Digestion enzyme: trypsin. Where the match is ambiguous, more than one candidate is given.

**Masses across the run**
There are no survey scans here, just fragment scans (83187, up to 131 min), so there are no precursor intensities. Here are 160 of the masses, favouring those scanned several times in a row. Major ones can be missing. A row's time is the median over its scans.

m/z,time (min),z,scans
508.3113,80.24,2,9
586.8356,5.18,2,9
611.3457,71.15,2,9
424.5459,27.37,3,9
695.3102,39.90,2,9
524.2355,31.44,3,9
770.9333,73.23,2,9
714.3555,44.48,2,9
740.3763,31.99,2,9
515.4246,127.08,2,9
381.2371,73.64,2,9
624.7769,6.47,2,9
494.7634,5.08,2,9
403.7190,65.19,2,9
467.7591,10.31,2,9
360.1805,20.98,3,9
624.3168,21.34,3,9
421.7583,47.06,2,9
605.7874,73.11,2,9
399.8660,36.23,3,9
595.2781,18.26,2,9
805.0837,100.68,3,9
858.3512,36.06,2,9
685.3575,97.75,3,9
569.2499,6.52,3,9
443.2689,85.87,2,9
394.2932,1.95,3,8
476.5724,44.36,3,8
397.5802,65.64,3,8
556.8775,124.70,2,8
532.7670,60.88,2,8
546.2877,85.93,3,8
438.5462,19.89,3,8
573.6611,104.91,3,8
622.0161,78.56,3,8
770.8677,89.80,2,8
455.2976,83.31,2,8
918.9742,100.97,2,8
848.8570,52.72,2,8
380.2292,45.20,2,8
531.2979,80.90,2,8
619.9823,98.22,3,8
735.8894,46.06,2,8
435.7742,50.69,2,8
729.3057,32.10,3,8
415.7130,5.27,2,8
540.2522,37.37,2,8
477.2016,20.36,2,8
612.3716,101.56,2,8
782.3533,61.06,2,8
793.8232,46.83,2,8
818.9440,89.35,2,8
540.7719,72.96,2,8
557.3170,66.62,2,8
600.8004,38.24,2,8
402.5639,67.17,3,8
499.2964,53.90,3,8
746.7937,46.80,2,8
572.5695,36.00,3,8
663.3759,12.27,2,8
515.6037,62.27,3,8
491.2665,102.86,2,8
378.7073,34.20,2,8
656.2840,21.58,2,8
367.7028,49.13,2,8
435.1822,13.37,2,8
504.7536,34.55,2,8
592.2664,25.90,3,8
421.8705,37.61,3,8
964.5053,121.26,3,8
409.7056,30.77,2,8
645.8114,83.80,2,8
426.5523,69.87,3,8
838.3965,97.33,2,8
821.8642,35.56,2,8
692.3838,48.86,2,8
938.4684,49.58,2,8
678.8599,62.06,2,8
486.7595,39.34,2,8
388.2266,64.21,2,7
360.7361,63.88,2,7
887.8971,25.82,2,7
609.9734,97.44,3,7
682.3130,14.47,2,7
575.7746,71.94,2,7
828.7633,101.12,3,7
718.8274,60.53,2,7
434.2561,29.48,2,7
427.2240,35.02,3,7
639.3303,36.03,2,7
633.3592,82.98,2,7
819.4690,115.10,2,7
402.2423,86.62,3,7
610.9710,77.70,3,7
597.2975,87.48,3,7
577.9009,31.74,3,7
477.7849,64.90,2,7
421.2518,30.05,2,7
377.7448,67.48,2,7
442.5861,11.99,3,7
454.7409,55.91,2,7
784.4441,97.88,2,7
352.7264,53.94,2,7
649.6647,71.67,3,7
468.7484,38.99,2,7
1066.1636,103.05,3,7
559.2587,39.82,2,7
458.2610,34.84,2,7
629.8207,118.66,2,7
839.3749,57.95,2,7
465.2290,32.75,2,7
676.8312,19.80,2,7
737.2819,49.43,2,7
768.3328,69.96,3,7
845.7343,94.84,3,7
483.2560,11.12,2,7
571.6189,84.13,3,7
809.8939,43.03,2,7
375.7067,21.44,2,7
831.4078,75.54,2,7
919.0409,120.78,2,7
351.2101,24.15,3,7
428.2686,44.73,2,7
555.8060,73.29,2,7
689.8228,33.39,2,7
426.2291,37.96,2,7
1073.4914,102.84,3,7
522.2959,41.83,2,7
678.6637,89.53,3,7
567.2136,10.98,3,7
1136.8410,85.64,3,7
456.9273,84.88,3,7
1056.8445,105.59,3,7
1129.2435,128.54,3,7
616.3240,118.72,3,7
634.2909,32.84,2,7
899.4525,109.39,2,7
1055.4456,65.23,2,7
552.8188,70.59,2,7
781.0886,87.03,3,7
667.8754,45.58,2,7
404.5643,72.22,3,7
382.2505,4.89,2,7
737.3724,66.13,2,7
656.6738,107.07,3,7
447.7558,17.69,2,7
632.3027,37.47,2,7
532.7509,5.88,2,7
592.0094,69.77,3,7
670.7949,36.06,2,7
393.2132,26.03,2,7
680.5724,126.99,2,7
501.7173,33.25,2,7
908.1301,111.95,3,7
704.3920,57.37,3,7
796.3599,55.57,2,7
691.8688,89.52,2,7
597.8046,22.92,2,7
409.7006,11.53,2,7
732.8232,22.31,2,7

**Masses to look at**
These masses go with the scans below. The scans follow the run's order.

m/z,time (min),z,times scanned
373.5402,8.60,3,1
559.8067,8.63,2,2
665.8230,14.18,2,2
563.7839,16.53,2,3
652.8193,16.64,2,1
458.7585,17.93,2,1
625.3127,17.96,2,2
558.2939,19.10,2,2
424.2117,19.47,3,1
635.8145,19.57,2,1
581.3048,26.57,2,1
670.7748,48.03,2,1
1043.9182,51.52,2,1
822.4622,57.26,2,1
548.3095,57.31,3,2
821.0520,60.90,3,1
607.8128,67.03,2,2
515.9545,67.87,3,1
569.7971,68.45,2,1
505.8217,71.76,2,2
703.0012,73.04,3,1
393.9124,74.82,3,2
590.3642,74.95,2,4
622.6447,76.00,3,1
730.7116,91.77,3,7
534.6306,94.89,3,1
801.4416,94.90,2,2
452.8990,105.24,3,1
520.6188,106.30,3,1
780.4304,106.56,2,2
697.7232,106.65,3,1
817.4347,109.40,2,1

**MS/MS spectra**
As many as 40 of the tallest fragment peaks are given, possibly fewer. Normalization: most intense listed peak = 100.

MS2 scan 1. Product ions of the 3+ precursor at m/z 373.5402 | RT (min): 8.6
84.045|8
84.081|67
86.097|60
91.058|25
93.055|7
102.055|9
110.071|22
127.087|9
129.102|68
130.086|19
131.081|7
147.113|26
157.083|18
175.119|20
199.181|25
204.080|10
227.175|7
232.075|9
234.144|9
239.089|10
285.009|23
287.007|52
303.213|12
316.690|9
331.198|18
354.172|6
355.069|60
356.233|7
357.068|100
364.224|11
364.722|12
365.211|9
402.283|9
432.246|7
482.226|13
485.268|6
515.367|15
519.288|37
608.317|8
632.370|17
Putative IDs:
1. KAGVETTTPSK [strong, 90%]
Identified fragments: Imm-E-H2O 84.05, Imm-K-NH3 84.08, Imm-E 102.06, y(1)-H2O 129.10, y(1)-NH3 130.09, y(1) 147.11, y(2) 234.14, y(3) 331.20, b(4) 356.23, y(4) 432.25, b(5) 485.27

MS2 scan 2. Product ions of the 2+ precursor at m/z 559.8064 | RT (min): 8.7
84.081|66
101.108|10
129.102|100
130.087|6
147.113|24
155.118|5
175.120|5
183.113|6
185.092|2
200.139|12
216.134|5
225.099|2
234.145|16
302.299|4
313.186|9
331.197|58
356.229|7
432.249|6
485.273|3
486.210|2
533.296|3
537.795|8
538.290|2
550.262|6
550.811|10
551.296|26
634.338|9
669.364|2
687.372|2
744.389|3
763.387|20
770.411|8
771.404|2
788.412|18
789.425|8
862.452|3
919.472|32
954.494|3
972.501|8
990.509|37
The same neutral mass as scan 1, at another charge and at about the same time. Recurring here: that scan's b(4), b(5), y(1), y(2), y(3) and y(4).
Putative IDs:
1. KAGVETTTPSK [very strong, 99%]
Identified fragments: Imm-K-NH3 84.08, a(1) 101.11, y(1)-H2O 129.10, y(1)-NH3 130.09, y(1) 147.11, b(2)-NH3 183.11, internal-PS 185.09, b(2) 200.14, y(2)-H2O 216.13, y(2) 234.15, y(3)-H2O 313.19, y(3) 331.20, b(4) 356.23, y(4) 432.25, b(5) 485.27, y(5) 533.30, precursor-NH3++ 551.30, y(6) 634.34, b(7)-H2O 669.36, b(7) 687.37, y(7) 763.39, b(8)-H2O 770.41, b(8) 788.41, y(8) 862.45, y(9) 919.47, b(10)-H2O 954.49, b(10) 972.50, y(10) 990.51

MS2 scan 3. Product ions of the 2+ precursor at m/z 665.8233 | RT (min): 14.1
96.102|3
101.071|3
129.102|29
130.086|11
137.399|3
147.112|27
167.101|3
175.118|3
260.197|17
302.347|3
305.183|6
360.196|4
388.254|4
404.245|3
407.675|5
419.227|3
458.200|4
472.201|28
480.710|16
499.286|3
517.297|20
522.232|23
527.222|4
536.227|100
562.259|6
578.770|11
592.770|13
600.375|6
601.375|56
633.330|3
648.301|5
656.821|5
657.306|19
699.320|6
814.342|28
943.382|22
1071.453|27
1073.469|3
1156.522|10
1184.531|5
Putative IDs:
1. FREEHDEQIK [very strong, 99%]
Identified fragments: Imm-Q 101.07, y(1)-H2O 129.10, y(1)-NH3 130.09, y(1) 147.11, y(2) 260.20, y(3) 388.25, b(6)++ 407.68, b(7)++ 472.20, y(4)-H2O 499.29, y(4) 517.30, b(8)-H2O++ 527.22, b(8)++ 536.23, b(4) 562.26, b(9)++ 592.77, precursor-H2O++ 656.82, precursor-NH3++ 657.31, b(5) 699.32, b(6) 814.34, b(7) 943.38, b(8) 1071.45, b(9) 1184.53

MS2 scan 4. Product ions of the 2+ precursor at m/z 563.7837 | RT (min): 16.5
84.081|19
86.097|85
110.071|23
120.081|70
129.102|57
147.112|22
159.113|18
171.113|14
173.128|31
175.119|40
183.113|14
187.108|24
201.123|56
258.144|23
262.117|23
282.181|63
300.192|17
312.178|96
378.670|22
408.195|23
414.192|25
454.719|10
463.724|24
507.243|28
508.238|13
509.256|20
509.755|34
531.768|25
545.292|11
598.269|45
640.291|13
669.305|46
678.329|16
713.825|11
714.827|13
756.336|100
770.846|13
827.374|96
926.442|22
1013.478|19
Putative IDs:
1. ISVASAGNDHR [very strong, 99%]
Identified fragments: Imm-L/I 86.10, Imm-H 110.07, internal-SV-CO 159.11, internal-VA 171.11, a(2) 173.13, y(1) 175.12, b(2)-H2O 183.11, internal-SV 187.11, b(2) 201.12, internal-SVA 258.14, b(3)-H2O 282.18, b(3) 300.19, y(2) 312.18, y(7)++ 378.67, y(8)++ 414.19, y(9)-H2O++ 454.72, y(9)++ 463.72, y(10)++ 507.24, y(5) 598.27, y(6) 669.31, y(7) 756.34, y(8) 827.37, y(9) 926.44, y(10) 1013.48

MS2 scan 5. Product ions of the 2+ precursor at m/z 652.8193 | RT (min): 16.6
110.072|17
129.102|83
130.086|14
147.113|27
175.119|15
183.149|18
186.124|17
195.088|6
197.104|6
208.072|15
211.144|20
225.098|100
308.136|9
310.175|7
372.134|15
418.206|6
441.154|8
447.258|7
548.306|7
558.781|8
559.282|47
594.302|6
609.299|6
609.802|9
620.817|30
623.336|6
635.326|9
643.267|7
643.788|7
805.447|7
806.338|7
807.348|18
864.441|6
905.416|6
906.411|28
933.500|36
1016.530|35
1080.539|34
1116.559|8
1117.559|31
Putative IDs:
1. SHM[+15.9949]GAGSITSNVK [very strong, 99%]
Identified fragments: Imm-H 110.07, y(1)-H2O 129.10, y(1)-NH3 130.09, y(1) 147.11, a(2) 197.10, b(2) 225.10, b(3)-CH4SO 308.14, b(3) 372.13, y(4) 447.26, y(5) 548.31, y(12)++ 609.30, y(12)++ 13C 609.80, precursor-CH4SO++ 620.82, y(8) 805.45, y(10) 933.50, y(11) 1080.54

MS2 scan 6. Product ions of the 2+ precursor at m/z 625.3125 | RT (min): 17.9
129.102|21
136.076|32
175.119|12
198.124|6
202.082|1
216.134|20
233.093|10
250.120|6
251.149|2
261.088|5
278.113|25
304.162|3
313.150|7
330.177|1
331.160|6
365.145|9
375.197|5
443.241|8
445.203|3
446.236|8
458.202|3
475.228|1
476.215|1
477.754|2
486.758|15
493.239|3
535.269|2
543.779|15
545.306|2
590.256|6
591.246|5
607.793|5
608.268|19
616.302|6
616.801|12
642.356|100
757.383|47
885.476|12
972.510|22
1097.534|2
Putative IDs: not identified

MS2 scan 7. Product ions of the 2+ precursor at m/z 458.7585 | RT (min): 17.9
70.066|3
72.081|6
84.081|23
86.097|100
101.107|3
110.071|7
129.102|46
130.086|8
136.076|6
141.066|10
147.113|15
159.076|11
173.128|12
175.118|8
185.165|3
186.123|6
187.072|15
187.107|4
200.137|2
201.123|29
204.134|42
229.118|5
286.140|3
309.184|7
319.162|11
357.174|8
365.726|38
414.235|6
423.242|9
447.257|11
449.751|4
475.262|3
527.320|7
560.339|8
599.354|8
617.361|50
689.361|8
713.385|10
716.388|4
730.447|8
Putative IDs:
1. ADIGIKDGK [very strong, 99%]
Identified fragments: Imm-K-NH3 84.08, Imm-L/I 86.10, Imm-K 101.11, y(1)-H2O 129.10, y(1)-NH3 130.09, y(1) 147.11, a(2) 159.08, y(2)-H2O 186.12, b(2) 187.07, y(2)-NH3 187.11, internal-DI-CO 201.12, y(2) 204.13, internal-DI 229.12, internal-DIG 286.14, y(6)++ 309.18, y(3) 319.16, b(4) 357.17, y(7)++ 365.73, y(8)-H2O++ 414.24, y(8)++ 423.24, y(4) 447.26, precursor-H2O++ 449.75, y(5) 560.34, y(6)-H2O 599.35, y(6) 617.36, b(7) 713.39, y(7) 730.45

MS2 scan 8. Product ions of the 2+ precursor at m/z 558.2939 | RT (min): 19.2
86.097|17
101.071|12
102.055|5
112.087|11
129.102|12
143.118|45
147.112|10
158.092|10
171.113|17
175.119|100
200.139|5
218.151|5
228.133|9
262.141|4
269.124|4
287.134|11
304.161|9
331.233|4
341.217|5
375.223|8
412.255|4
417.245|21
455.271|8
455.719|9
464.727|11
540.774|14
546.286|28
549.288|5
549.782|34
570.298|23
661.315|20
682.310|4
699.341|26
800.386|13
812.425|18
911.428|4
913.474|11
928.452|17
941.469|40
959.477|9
Putative IDs:
1. GIQRDEIER [very strong, 99%]
Identified fragments: Imm-L/I 86.10, Imm-Q 101.07, Imm-E 102.06, Imm-R-NH3 112.09, a(2) 143.12, y(1)-NH3 158.09, b(2) 171.11, y(1) 175.12, y(2)-NH3 287.13, y(2) 304.16, y(3) 417.25, b(4) 455.27, y(7)-NH3++ 464.73, y(4) 546.29, precursor-H2O++ 549.29, precursor-NH3++ 549.78, b(5) 570.30, y(5) 661.32, b(6)-NH3 682.31, b(6) 699.34, y(6)-NH3 800.39, b(7) 812.43, a(8) 913.47, y(7)-NH3 928.45, b(8) 941.47

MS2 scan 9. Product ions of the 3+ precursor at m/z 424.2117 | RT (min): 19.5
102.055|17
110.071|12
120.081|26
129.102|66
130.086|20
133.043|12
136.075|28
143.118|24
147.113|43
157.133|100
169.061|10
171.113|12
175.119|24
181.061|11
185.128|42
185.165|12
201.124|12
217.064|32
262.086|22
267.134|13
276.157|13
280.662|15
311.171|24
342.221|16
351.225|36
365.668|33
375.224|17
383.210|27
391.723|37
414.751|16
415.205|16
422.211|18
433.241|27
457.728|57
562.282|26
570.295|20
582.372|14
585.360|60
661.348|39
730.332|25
Putative IDs:
1. EGAVAIC[+57.0215]HGATGK [very strong, 99%]
Identified fragments: a(1) 102.06, Imm-H 110.07, y(1)-H2O 129.10, y(1)-NH3 130.09, Imm-C(cam) 133.04, y(1) 147.11, b(2)-H2O 169.06, y(7)++ 365.67, y(8)++ 422.21, y(5) 433.24, y(9)++ 457.73, y(12)-H2O++ 562.28, y(6) 570.30, y(7) 730.33

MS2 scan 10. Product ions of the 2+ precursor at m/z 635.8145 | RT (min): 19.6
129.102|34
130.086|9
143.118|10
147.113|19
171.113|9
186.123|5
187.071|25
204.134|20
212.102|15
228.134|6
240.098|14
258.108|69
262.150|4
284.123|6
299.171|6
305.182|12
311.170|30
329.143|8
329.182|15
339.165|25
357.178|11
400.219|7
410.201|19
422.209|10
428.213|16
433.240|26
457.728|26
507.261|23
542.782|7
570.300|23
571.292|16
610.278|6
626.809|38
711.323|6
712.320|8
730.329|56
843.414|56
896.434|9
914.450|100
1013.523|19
The same neutral mass as scan 9, at another charge and at about the same time. Shared peaks include scan 9's y(1), y(5), y(6), y(7), y(8)++ and y(9)++.
Putative IDs:
1. EGAVAIC[+57.0215]HGATGK [very strong, 99%]
Identified fragments: y(1)-H2O 129.10, y(1)-NH3 130.09, internal-AV-CO 143.12, y(1) 147.11, internal-AV 171.11, y(2)-H2O 186.12, b(2) 187.07, y(2) 204.13, internal-GAV 228.13, b(3)-H2O 240.10, b(3) 258.11, internal-GAVA 299.17, y(3) 305.18, a(4) 329.18, b(4)-H2O 339.17, b(4) 357.18, a(5) 400.22, b(5)-H2O 410.20, y(8)++ 422.21, b(5) 428.21, y(5) 433.24, y(9)++ 457.73, y(10)++ 507.26, y(11)++ 542.78, y(6) 570.30, y(12)++ 571.29, precursor-H2O++ 626.81, y(7)-H2O 712.32, y(7) 730.33, y(8) 843.41, y(9)-H2O 896.43, y(9) 914.45, y(10) 1013.52

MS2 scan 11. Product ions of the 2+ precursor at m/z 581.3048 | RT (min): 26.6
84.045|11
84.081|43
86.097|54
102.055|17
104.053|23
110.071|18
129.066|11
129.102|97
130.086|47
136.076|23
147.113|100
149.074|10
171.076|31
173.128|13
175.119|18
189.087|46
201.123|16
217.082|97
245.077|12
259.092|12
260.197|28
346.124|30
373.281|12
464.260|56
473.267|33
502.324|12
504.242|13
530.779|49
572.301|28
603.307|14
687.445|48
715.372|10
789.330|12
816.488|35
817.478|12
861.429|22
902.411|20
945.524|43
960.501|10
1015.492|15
Putative IDs:
1. ESENISELLK [moderate, 75%]
2. another sequence or form [very weak, 25%]
Identified fragments: Imm-E-H2O 84.05, Imm-K-NH3 84.08, Imm-L/I 86.10, a(1) 102.06, y(1)-H2O 129.10, y(1)-NH3 130.09, y(1) 147.11, internal-IS-CO 173.13, a(2) 189.09, internal-IS 201.12, b(2) 217.08, y(2) 260.20, b(3) 346.12, y(3) 373.28, y(8)-H2O++ 464.26, y(8)++ 473.27, y(4) 502.32, precursor-H2O++ 572.30, b(7) 789.33, y(7) 816.49, b(8) 902.41, y(8) 945.52, b(9) 1015.49

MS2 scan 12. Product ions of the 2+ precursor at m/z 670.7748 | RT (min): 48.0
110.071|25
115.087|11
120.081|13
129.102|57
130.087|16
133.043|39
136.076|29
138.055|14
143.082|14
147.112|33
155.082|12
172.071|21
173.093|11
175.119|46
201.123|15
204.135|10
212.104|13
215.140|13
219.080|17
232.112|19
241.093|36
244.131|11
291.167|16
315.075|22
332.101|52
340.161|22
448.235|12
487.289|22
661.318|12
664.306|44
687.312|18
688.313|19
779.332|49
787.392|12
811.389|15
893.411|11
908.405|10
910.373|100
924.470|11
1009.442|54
Putative IDs:
1. NGC[+57.0215]VMDSELC[+57.0215]R [very strong, 99%]
Identified fragments: Imm-C(cam) 133.04, b(2) 172.07, y(1) 175.12, b(3)-NH3 315.08, b(3) 332.10, y(3) 448.24, y(5) 664.31, y(6) 779.33, y(7) 910.37, y(8) 1009.44

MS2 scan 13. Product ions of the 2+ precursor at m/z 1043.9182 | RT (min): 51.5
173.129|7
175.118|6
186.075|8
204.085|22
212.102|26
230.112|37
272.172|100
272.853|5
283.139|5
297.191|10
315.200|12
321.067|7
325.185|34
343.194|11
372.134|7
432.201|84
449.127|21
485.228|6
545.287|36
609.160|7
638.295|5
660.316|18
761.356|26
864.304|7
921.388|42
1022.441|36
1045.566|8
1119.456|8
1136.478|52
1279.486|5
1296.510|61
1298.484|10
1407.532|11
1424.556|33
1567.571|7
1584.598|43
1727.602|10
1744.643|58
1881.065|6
Putative IDs:
1. AASIC[+57.0215]C[+57.0215]QC[+57.0215]NTC[+57.0215]TDLC[+57.0215]PR [very strong, 99%]
Identified fragments: y(1) 175.12, b(3)-H2O 212.10, b(3) 230.11, y(2) 272.17, a(4) 315.20, internal-C[+57.0215]C[+57.0215] 321.07, b(4)-H2O 325.19, b(4) 343.19, y(3) 432.20, internal-C[+57.0215]C[+57.0215]Q 449.13, y(4) 545.29, internal-C[+57.0215]C[+57.0215]QC[+57.0215] 609.16, y(5) 660.32, y(6) 761.36, y(13)-NH3++ 864.30, y(7) 921.39, y(8) 1022.44, y(9)-NH3 1119.46, y(9) 1136.48, y(10)-NH3 1279.49, y(10) 1296.51, y(11)-NH3 1407.53, y(11) 1424.56, y(12)-NH3 1567.57, y(12) 1584.60, y(13)-NH3 1727.60, y(13) 1744.64

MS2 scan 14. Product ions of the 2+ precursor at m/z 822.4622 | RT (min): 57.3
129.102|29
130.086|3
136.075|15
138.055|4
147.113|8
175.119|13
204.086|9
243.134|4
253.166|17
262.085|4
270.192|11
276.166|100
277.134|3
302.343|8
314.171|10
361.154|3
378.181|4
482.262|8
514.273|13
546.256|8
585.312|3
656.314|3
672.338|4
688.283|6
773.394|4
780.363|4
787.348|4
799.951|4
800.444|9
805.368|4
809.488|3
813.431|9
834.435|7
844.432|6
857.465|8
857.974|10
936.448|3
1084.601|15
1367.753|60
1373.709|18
Putative IDs:
1. IRPTLVEGSVVTDTR via the M+1 peak [strong, 85%]
2. another sequence or form [very weak, 15%]
Identified fragments: y(1) 175.12, b(2)-NH3 253.17, b(2) 270.19, y(2) 276.17, b(7) 809.49, y(8) 834.44, b(13) 1367.75

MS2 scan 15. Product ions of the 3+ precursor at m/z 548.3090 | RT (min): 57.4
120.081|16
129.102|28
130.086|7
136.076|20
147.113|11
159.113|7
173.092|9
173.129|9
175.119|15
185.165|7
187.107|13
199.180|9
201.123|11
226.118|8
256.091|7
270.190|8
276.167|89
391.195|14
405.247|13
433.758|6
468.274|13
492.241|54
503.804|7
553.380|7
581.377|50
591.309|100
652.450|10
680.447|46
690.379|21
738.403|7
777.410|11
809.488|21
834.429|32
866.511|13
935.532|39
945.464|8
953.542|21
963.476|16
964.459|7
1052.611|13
Putative IDs:
1. IRPTLVEGSVVTDTR [very strong, 99%]
Identified fragments: internal-SV-CO 159.11, internal-VT-CO 173.13, y(1) 175.12, internal-SV 187.11, internal-VT 201.12, b(2) 270.19, y(2) 276.17, y(3) 391.20, b(7)++ 405.25, b(8)++ 433.76, b(9)-H2O++ 468.27, y(4) 492.24, a(5) 553.38, b(5) 581.38, y(5) 591.31, a(6) 652.45, b(6) 680.45, y(6) 690.38, y(7) 777.41, b(7) 809.49, y(8) 834.43, b(8) 866.51, b(9)-H2O 935.53, y(9)-H2O 945.46, b(9) 953.54, y(9) 963.48, b(10) 1052.61

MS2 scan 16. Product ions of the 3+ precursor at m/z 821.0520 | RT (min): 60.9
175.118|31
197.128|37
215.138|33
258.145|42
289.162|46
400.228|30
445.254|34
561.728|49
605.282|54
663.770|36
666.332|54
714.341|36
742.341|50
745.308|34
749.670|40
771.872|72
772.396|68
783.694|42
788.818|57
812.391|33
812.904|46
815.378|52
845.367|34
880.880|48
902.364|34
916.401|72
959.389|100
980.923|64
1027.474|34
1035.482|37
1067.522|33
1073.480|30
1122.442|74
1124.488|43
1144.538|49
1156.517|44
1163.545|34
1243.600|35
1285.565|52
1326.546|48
Putative IDs:
1. LTTGKEAALSYGFYGC[+57.0215]HC[+57.0215]GVGGR [very strong, 99%]
Identified fragments: y(1) 175.12, b(2)-H2O 197.13, b(2) 215.14, internal-KE 258.15, y(3) 289.16, y(5) 445.25, y(10)++ 561.73, y(6) 605.28, y(12)++ 663.77, y(7) 742.34, y(13)++ 745.31, y(21)+++ 749.67, b(15)-NH3++ 771.87, y(14)++ 788.82, precursor-NH3+++ 815.38, y(15)++ 845.37, y(16)++ 880.88, y(8) 902.36, y(17)++ 916.40, y(9) 959.39, y(18)++ 980.92, y(20)++ 1073.48, y(10) 1122.44, y(12) 1326.55

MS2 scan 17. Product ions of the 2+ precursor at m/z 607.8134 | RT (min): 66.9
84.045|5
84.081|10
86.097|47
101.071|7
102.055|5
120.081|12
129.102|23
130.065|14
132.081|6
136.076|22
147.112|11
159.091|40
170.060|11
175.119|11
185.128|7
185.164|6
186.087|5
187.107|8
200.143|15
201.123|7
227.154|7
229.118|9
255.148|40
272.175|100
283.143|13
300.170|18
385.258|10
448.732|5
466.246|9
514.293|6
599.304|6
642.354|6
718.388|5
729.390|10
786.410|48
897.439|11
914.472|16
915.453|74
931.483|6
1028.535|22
Putative IDs:
1. WLQ[+0.9840]GSQELPR [very strong, 99%]
Identified fragments: Imm-E-H2O 84.05, Imm-L/I 86.10, Imm-Q 101.07, Imm-E 102.06, Imm-W 159.09, y(1) 175.12, y(2)-NH3 255.15, y(2) 272.18, b(2) 300.17, y(3) 385.26, y(4) 514.29, precursor-NH3++ 599.30, y(5) 642.35, y(6) 729.39, y(7) 786.41, y(8)-H2O 897.44, y(8) 915.45, y(9) 1028.54

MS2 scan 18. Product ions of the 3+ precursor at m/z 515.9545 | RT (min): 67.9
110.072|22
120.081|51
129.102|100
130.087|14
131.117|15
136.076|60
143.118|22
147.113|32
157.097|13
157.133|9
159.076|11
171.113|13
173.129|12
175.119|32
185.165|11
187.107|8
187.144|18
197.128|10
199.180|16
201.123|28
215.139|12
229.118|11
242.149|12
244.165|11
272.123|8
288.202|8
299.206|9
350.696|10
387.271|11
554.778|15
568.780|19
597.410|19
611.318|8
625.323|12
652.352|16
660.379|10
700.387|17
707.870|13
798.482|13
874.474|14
Putative IDs:
1. LQDFDKSNPIVLR via the M+1 peak [very strong, 99%]
Identified fragments: Imm-F 120.08, y(1) 175.12, b(2) 242.15, y(2) 288.20, y(5)++ 299.21, y(3) 387.27, y(5) 597.41, y(11)++ 652.35, y(12)-NH3++ 707.87, y(7) 798.48

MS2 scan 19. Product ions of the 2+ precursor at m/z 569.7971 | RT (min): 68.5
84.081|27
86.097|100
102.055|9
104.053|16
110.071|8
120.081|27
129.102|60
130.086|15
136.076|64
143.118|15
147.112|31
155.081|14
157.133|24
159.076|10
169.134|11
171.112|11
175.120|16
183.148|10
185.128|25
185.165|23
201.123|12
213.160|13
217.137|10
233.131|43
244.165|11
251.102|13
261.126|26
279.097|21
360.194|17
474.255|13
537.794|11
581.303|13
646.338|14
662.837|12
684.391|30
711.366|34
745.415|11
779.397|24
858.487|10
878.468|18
Putative IDs:
1. M[+15.9949]LVSATEMLK [strong, 90%]
Identified fragments: Imm-K-NH3 84.08, Imm-L/I 86.10, Imm-E 102.06, Imm-M 104.05, y(1)-H2O 129.10, y(1)-NH3 130.09, y(1) 147.11, a(2) 233.13, b(2) 261.13, b(3) 360.19, precursor-CH4SO++ 537.79, y(7) 779.40, y(8) 878.47

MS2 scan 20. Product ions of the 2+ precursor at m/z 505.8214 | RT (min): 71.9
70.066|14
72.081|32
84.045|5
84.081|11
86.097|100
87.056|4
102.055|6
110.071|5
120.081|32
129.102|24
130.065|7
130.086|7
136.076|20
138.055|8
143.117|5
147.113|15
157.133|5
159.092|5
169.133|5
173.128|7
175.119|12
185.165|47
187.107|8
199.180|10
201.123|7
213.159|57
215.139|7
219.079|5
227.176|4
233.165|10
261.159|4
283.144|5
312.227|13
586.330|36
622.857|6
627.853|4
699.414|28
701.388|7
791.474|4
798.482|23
Putative IDs:
1. VLVLGSGPIR [weak, 60%]
2. VIVLGSGPIR [very weak, 30%]
Mass alone cannot separate the I and L versions.
Identified fragments for the first candidate: Imm-P 70.07, Imm-V 72.08, Imm-L/I 86.10, y(1) 175.12, a(2) 185.17, b(2) 213.16, b(3) 312.23, y(6) 586.33, y(7) 699.41, y(8) 798.48

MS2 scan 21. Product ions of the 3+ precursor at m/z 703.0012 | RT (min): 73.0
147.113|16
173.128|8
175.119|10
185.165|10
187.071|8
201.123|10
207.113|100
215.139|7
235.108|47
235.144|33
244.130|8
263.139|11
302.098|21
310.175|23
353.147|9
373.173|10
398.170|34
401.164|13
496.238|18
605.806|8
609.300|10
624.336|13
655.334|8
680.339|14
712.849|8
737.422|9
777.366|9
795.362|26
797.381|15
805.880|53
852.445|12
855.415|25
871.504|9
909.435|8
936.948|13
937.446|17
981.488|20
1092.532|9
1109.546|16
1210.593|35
Putative IDs:
1. SFYVGEDVTQEDIKGEYK [very strong, 99%]
Identified fragments: y(1) 147.11, internal-VT-CO 173.13, internal-GE 187.07, internal-VT 201.12, a(2) 207.11, b(2) 235.11, internal-YV-CO 235.14, internal-YV 263.14, internal-GED 302.10, y(2) 310.18, b(3) 398.17, internal-VGED 401.16, y(4) 496.24, y(10)++ 605.81, y(5) 624.34, y(11)++ 655.33, y(12)++ 712.85, y(6) 737.42, y(13)++ 777.37, b(14)-H2O++ 797.38, y(14)++ 805.88, y(7) 852.45, y(15)++ 855.42, y(16)++ 936.95, y(16)++ 13C 937.45, y(8) 981.49, y(9) 1109.55, y(10) 1210.59

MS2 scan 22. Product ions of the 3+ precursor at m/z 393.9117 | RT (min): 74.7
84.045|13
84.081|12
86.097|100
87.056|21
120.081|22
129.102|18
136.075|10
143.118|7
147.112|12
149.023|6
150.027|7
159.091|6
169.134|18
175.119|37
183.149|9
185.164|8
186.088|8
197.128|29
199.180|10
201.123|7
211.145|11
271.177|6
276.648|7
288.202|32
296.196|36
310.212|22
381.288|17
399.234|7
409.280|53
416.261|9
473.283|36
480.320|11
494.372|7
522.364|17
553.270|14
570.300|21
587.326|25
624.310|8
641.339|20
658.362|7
Putative IDs:
1. LPVVLANGQIR [very strong, 99%]
Identified fragments: Imm-Q-NH3 84.05, Imm-L/I 86.10, Imm-N 87.06, internal-PV-CO 169.13, y(1) 175.12, a(2) 183.15, internal-AN 186.09, internal-PV 197.13, b(2) 211.15, y(2)-NH3 271.18, y(2) 288.20, internal-PVV 296.20, b(3) 310.21, a(4) 381.29, y(3)-NH3 399.23, b(4) 409.28, y(3) 416.26, y(4) 473.28, internal-PVVLA 480.32, a(5) 494.37, b(5) 522.36, y(5)-NH3 570.30, y(5) 587.33, y(6)-NH3 641.34, y(6) 658.36

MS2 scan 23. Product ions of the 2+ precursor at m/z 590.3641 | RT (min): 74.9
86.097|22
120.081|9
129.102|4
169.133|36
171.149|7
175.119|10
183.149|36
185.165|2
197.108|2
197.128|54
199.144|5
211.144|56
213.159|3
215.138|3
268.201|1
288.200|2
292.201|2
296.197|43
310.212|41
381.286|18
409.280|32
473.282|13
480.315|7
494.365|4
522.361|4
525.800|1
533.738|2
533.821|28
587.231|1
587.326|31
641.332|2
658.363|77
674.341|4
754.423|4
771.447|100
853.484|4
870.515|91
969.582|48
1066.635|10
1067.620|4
The same neutral mass as scan 22, at another charge and at about the same time. The peaks in common include scan 22's b(3), b(4), b(5), y(1), y(2), y(4), y(5) and y(6).
Putative IDs:
1. LPVVLANGQIR [very strong, 99%]
Identified fragments: Imm-L/I 86.10, internal-PV-CO 169.13, internal-VV-CO 171.15, y(1) 175.12, a(2) 183.15, internal-VL-CO 185.17, internal-PV 197.13, internal-VV 199.14, b(2) 211.14, internal-VL 213.16, y(2) 288.20, b(3)-H2O 292.20, internal-PVV 296.20, b(3) 310.21, a(4) 381.29, b(4) 409.28, y(4) 473.28, internal-PVVLA 480.32, b(5) 522.36, y(10)++ 533.82, y(5) 587.33, y(6)-NH3 641.33, y(6) 658.36, y(7)-NH3 754.42, y(7) 771.45, y(8)-NH3 853.48, y(8) 870.52, y(9) 969.58, y(10) 1066.64

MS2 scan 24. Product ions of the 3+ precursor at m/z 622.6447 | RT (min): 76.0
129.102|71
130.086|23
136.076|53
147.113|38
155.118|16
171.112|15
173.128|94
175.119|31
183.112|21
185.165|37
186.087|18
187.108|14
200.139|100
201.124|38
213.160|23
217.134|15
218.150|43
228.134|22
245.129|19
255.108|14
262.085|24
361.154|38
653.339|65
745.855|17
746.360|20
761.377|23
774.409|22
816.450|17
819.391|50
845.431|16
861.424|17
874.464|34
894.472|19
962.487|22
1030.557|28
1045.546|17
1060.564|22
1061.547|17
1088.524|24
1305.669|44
Putative IDs:
1. NIFAC[+57.0215]EHVTNYLAGQK via the M+1 peak [moderate, 75%]
2. another sequence or form [very weak, 25%]
Identified fragments: y(1)-H2O 129.10, y(1)-NH3 130.09, Imm-Y 136.08, y(1) 147.11, a(2) 200.14, b(2) 228.13, y(13)++ 745.86, y(13)++ 13C 746.36, y(14)++ 819.39, y(8) 894.47

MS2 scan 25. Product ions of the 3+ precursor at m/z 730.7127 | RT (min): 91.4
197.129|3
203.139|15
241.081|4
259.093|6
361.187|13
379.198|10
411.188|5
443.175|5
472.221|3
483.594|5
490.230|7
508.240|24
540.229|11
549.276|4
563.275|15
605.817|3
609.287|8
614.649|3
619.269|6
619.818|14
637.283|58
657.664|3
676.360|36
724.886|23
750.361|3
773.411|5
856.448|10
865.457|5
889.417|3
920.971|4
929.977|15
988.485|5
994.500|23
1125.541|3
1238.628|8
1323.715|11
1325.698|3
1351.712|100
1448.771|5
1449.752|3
Putative IDs:
1. SGNTFRPEVHLLPPPSEELA [very strong, 99%]
Identified fragments: y(2) 203.14, internal-EE-H2O 241.08, internal-EE 259.09, internal-PPPS 379.20, internal-PPSE 411.19, internal-PSEE 443.18, internal-PPPSE 508.24, internal-PPSEE 540.23, b(10)++ 563.28, b(11)++ 619.82, internal-PPPSEE 637.28, b(12)++ 676.36, b(13)++ 724.89, b(14)++ 773.41, b(16)-H2O++ 856.45, b(16)++ 865.46, b(8) 889.42, b(17)-H2O++ 920.97, b(17)++ 929.98, b(9) 988.49, b(18)++ 994.50, b(10) 1125.54, b(11) 1238.63, a(12) 1323.72, b(12) 1351.71, b(13) 1448.77

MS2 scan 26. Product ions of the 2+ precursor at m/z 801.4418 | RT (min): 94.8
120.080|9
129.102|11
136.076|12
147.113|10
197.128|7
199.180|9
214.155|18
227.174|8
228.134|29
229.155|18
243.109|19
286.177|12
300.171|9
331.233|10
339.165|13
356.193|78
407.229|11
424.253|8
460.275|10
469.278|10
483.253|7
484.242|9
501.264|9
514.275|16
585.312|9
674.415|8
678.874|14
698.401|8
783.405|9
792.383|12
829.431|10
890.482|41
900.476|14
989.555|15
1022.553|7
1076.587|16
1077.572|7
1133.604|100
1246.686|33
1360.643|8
Putative IDs:
1. LNQIGSVSETLEAIK [very strong, 99%]
Identified fragments: y(1)-H2O 129.10, y(1) 147.11, b(2) 228.13, internal-NQ 243.11, y(3) 331.23, b(3)-NH3 339.17, b(3) 356.19, y(4) 460.28, b(4) 469.28, y(6) 674.42, y(13)-H2O++ 678.87, y(8) 890.48, y(9) 989.56, y(10) 1076.59, y(11) 1133.60, y(12) 1246.69

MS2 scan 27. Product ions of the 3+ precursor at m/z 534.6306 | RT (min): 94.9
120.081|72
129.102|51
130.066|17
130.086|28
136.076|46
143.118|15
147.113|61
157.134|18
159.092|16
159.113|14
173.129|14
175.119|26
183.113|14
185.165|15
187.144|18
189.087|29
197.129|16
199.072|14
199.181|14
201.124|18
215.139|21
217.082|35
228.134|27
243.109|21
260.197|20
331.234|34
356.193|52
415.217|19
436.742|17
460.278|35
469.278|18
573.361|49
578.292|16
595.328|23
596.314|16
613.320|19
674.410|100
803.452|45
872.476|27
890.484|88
The same neutral mass as scan 26, in a different charge state and at about the same time. Recurring here: scan 26's b(2), b(3), b(4), y(1), y(3), y(4), y(6) and y(8).
Putative IDs:
1. LNQIGSVSETLEAIK [very strong, 99%]
Identified fragments: y(1)-H2O 129.10, y(1)-NH3 130.09, y(1) 147.11, internal-TL-CO 187.14, internal-SE-CO 189.09, internal-TL-H2O 197.13, internal-SE-H2O 199.07, internal-TL 215.14, internal-SE 217.08, b(2) 228.13, internal-NQ 243.11, y(2) 260.20, y(3) 331.23, b(3) 356.19, internal-TLEA 415.22, y(8)-H2O++ 436.74, y(4) 460.28, b(4) 469.28, y(5) 573.36, y(6) 674.41, y(7) 803.45, y(8)-H2O 872.48, y(8) 890.48

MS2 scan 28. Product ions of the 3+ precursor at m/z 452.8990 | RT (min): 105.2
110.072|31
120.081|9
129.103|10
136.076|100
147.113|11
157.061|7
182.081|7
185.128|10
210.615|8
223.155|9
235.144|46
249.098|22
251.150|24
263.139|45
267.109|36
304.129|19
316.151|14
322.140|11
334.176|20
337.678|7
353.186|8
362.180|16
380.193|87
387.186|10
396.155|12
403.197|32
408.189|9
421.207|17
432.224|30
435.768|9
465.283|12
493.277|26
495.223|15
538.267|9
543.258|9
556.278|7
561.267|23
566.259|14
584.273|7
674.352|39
Putative IDs:
1. YVASYVLEHLY [very strong, 99%]
Identified fragments: Imm-H 110.07, Imm-Y 136.08, y(1) 182.08, internal-HL-CO 223.16, a(2) 235.14, internal-EH-H2O 249.10, internal-HL 251.15, b(2) 263.14, internal-EH 267.11, internal-ASY-H2O 304.13, internal-ASY 322.14, b(3) 334.18, y(5)++ 337.68, internal-LEH-H2O 362.18, internal-LEH 380.19, b(4)-H2O 403.20, b(4) 421.21, y(3) 432.22, internal-LEHL 493.28, y(4)-H2O 543.26, a(5) 556.28, y(4) 561.27, b(5)-H2O 566.26, b(5) 584.27, y(5) 674.35

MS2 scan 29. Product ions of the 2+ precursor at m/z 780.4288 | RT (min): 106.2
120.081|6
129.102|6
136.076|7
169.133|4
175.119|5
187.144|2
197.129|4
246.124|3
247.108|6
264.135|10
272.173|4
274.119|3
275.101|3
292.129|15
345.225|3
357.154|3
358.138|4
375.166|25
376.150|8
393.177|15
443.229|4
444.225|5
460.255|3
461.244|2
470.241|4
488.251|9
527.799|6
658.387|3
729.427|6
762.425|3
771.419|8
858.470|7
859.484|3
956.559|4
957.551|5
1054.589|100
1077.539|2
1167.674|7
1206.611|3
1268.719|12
Putative IDs:
1. QYTIPVEAALEAVR [very strong, 99%]
Identified fragments: Imm-Y 136.08, internal-PV-CO 169.13, y(1) 175.12, internal-PV 197.13, a(2) 264.14, b(2)-H2O 274.12, b(2)-NH3 275.10, b(2) 292.13, y(3) 345.23, b(3)-H2O 375.17, b(3)-NH3 376.15, b(3) 393.18, b(4)-H2O 488.25, y(10)++ 527.80, y(6) 658.39, y(7) 729.43, precursor-H2O++ 771.42, y(8) 858.47, y(10) 1054.59, y(11) 1167.67, y(12) 1268.72

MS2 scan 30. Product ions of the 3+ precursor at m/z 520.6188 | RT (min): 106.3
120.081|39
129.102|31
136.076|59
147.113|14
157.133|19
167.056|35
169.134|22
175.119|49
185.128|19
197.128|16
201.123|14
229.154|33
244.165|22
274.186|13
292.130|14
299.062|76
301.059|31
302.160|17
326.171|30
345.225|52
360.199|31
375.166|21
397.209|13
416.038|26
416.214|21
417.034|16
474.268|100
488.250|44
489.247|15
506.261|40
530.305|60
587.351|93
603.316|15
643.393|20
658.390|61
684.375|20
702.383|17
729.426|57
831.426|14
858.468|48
Same neutral mass as scan 29, in a different charge state and at about the same time. The peaks in common include scan 29's b(2), y(1), y(3), y(6), y(7) and y(8).
Putative IDs:
1. QYTIPVEAALEAVR [very strong, 99%]
Identified fragments: Imm-Y 136.08, internal-AL-CO 157.13, internal-PV-CO 169.13, y(1) 175.12, internal-AL 185.13, internal-PV 197.13, y(2) 274.19, b(2) 292.13, internal-PVE 326.17, y(3) 345.23, b(3)-H2O 375.17, internal-PVEA 397.21, y(4) 474.27, b(4)-H2O 488.25, b(4) 506.26, y(5) 587.35, b(5) 603.32, y(6) 658.39, b(6)-H2O 684.38, b(6) 702.38, y(7) 729.43, b(7) 831.43, y(8) 858.47

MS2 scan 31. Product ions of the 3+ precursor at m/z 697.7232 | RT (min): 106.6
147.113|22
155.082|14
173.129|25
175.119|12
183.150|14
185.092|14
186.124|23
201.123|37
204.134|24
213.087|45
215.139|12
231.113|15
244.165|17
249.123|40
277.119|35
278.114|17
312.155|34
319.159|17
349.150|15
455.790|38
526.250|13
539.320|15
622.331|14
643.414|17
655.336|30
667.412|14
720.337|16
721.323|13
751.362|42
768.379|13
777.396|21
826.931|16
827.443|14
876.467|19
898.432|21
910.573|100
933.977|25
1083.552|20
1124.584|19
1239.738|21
Putative IDs:
1. EFIYNALTDIPGITAVKPK via the M+1 peak [strong, 90%]
Identified fragments: y(1) 147.11, y(2) 244.17, a(2) 249.12, b(2) 277.12, internal-YNA 349.15, y(9)++ 455.79, internal-PGITAV 539.32, y(6) 643.41, b(6)-H2O 720.34, b(6)-NH3 721.32, y(9) 910.57, y(12) 1239.74

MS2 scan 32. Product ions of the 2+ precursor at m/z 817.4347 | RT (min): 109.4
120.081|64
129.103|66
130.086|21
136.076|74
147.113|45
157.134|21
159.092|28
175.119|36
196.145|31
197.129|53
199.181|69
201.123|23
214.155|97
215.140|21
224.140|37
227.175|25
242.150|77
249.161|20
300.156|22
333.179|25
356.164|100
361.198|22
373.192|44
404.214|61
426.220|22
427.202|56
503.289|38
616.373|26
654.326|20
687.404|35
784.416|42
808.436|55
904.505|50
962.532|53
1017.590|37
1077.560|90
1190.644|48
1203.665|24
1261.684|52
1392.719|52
Putative IDs:
1. QLMALDFQALVAGEK [very strong, 99%]
Identified fragments: Imm-F 120.08, y(1)-H2O 129.10, y(1)-NH3 130.09, y(1) 147.11, a(2) 214.16, b(2)-H2O 224.14, b(2) 242.15, internal-ALD 300.16, y(3) 333.18, b(3)-NH3 356.16, b(3) 373.19, y(4) 404.21, b(4)-H2O 426.22, b(4)-NH3 427.20, y(5) 503.29, y(6) 616.37, b(6)-H2O 654.33, y(7) 687.40, precursor-H2O++ 808.44, y(9) 962.53, y(10) 1077.56, y(11) 1190.64, y(12) 1261.68, y(13) 1392.72

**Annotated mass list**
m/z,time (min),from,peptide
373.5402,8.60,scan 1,KAGVETTTPSK
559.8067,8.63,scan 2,KAGVETTTPSK
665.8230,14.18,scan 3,FREEHDEQIK
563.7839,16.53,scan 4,ISVASAGNDHR
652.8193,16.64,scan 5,SHM[+15.9949]GAGSITSNVK
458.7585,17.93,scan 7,ADIGIKDGK
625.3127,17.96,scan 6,unassigned
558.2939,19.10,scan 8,GIQRDEIER
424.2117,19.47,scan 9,EGAVAIC[+57.0215]HGATGK
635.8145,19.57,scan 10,EGAVAIC[+57.0215]HGATGK
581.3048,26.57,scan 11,ESENISELLK (uncertain)
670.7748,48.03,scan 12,NGC[+57.0215]VMDSELC[+57.0215]R
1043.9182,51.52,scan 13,AASIC[+57.0215]C[+57.0215]QC[+57.0215]NTC[+57.0215]TDLC[+57.0215]PR
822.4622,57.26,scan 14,IRPTLVEGSVVTDTR via the M+1 peak
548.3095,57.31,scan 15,IRPTLVEGSVVTDTR
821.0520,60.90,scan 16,LTTGKEAALSYGFYGC[+57.0215]HC[+57.0215]GVGGR
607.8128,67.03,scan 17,WLQ[+0.9840]GSQELPR
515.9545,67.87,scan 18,LQDFDKSNPIVLR via the M+1 peak
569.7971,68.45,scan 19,M[+15.9949]LVSATEMLK
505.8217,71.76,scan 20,VLVLGSGPIR (I or L uncertain)
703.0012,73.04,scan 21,SFYVGEDVTQEDIKGEYK
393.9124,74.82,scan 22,LPVVLANGQIR
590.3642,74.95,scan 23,LPVVLANGQIR
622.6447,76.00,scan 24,NIFAC[+57.0215]EHVTNYLAGQK via the M+1 peak (uncertain)
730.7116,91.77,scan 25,SGNTFRPEVHLLPPPSEELA
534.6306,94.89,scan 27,LNQIGSVSETLEAIK
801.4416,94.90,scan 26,LNQIGSVSETLEAIK
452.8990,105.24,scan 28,YVASYVLEHLY
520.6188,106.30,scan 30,QYTIPVEAALEAVR
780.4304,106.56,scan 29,QYTIPVEAALEAVR
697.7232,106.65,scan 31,EFIYNALTDIPGITAVKPK via the M+1 peak
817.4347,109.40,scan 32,QLMALDFQALVAGEK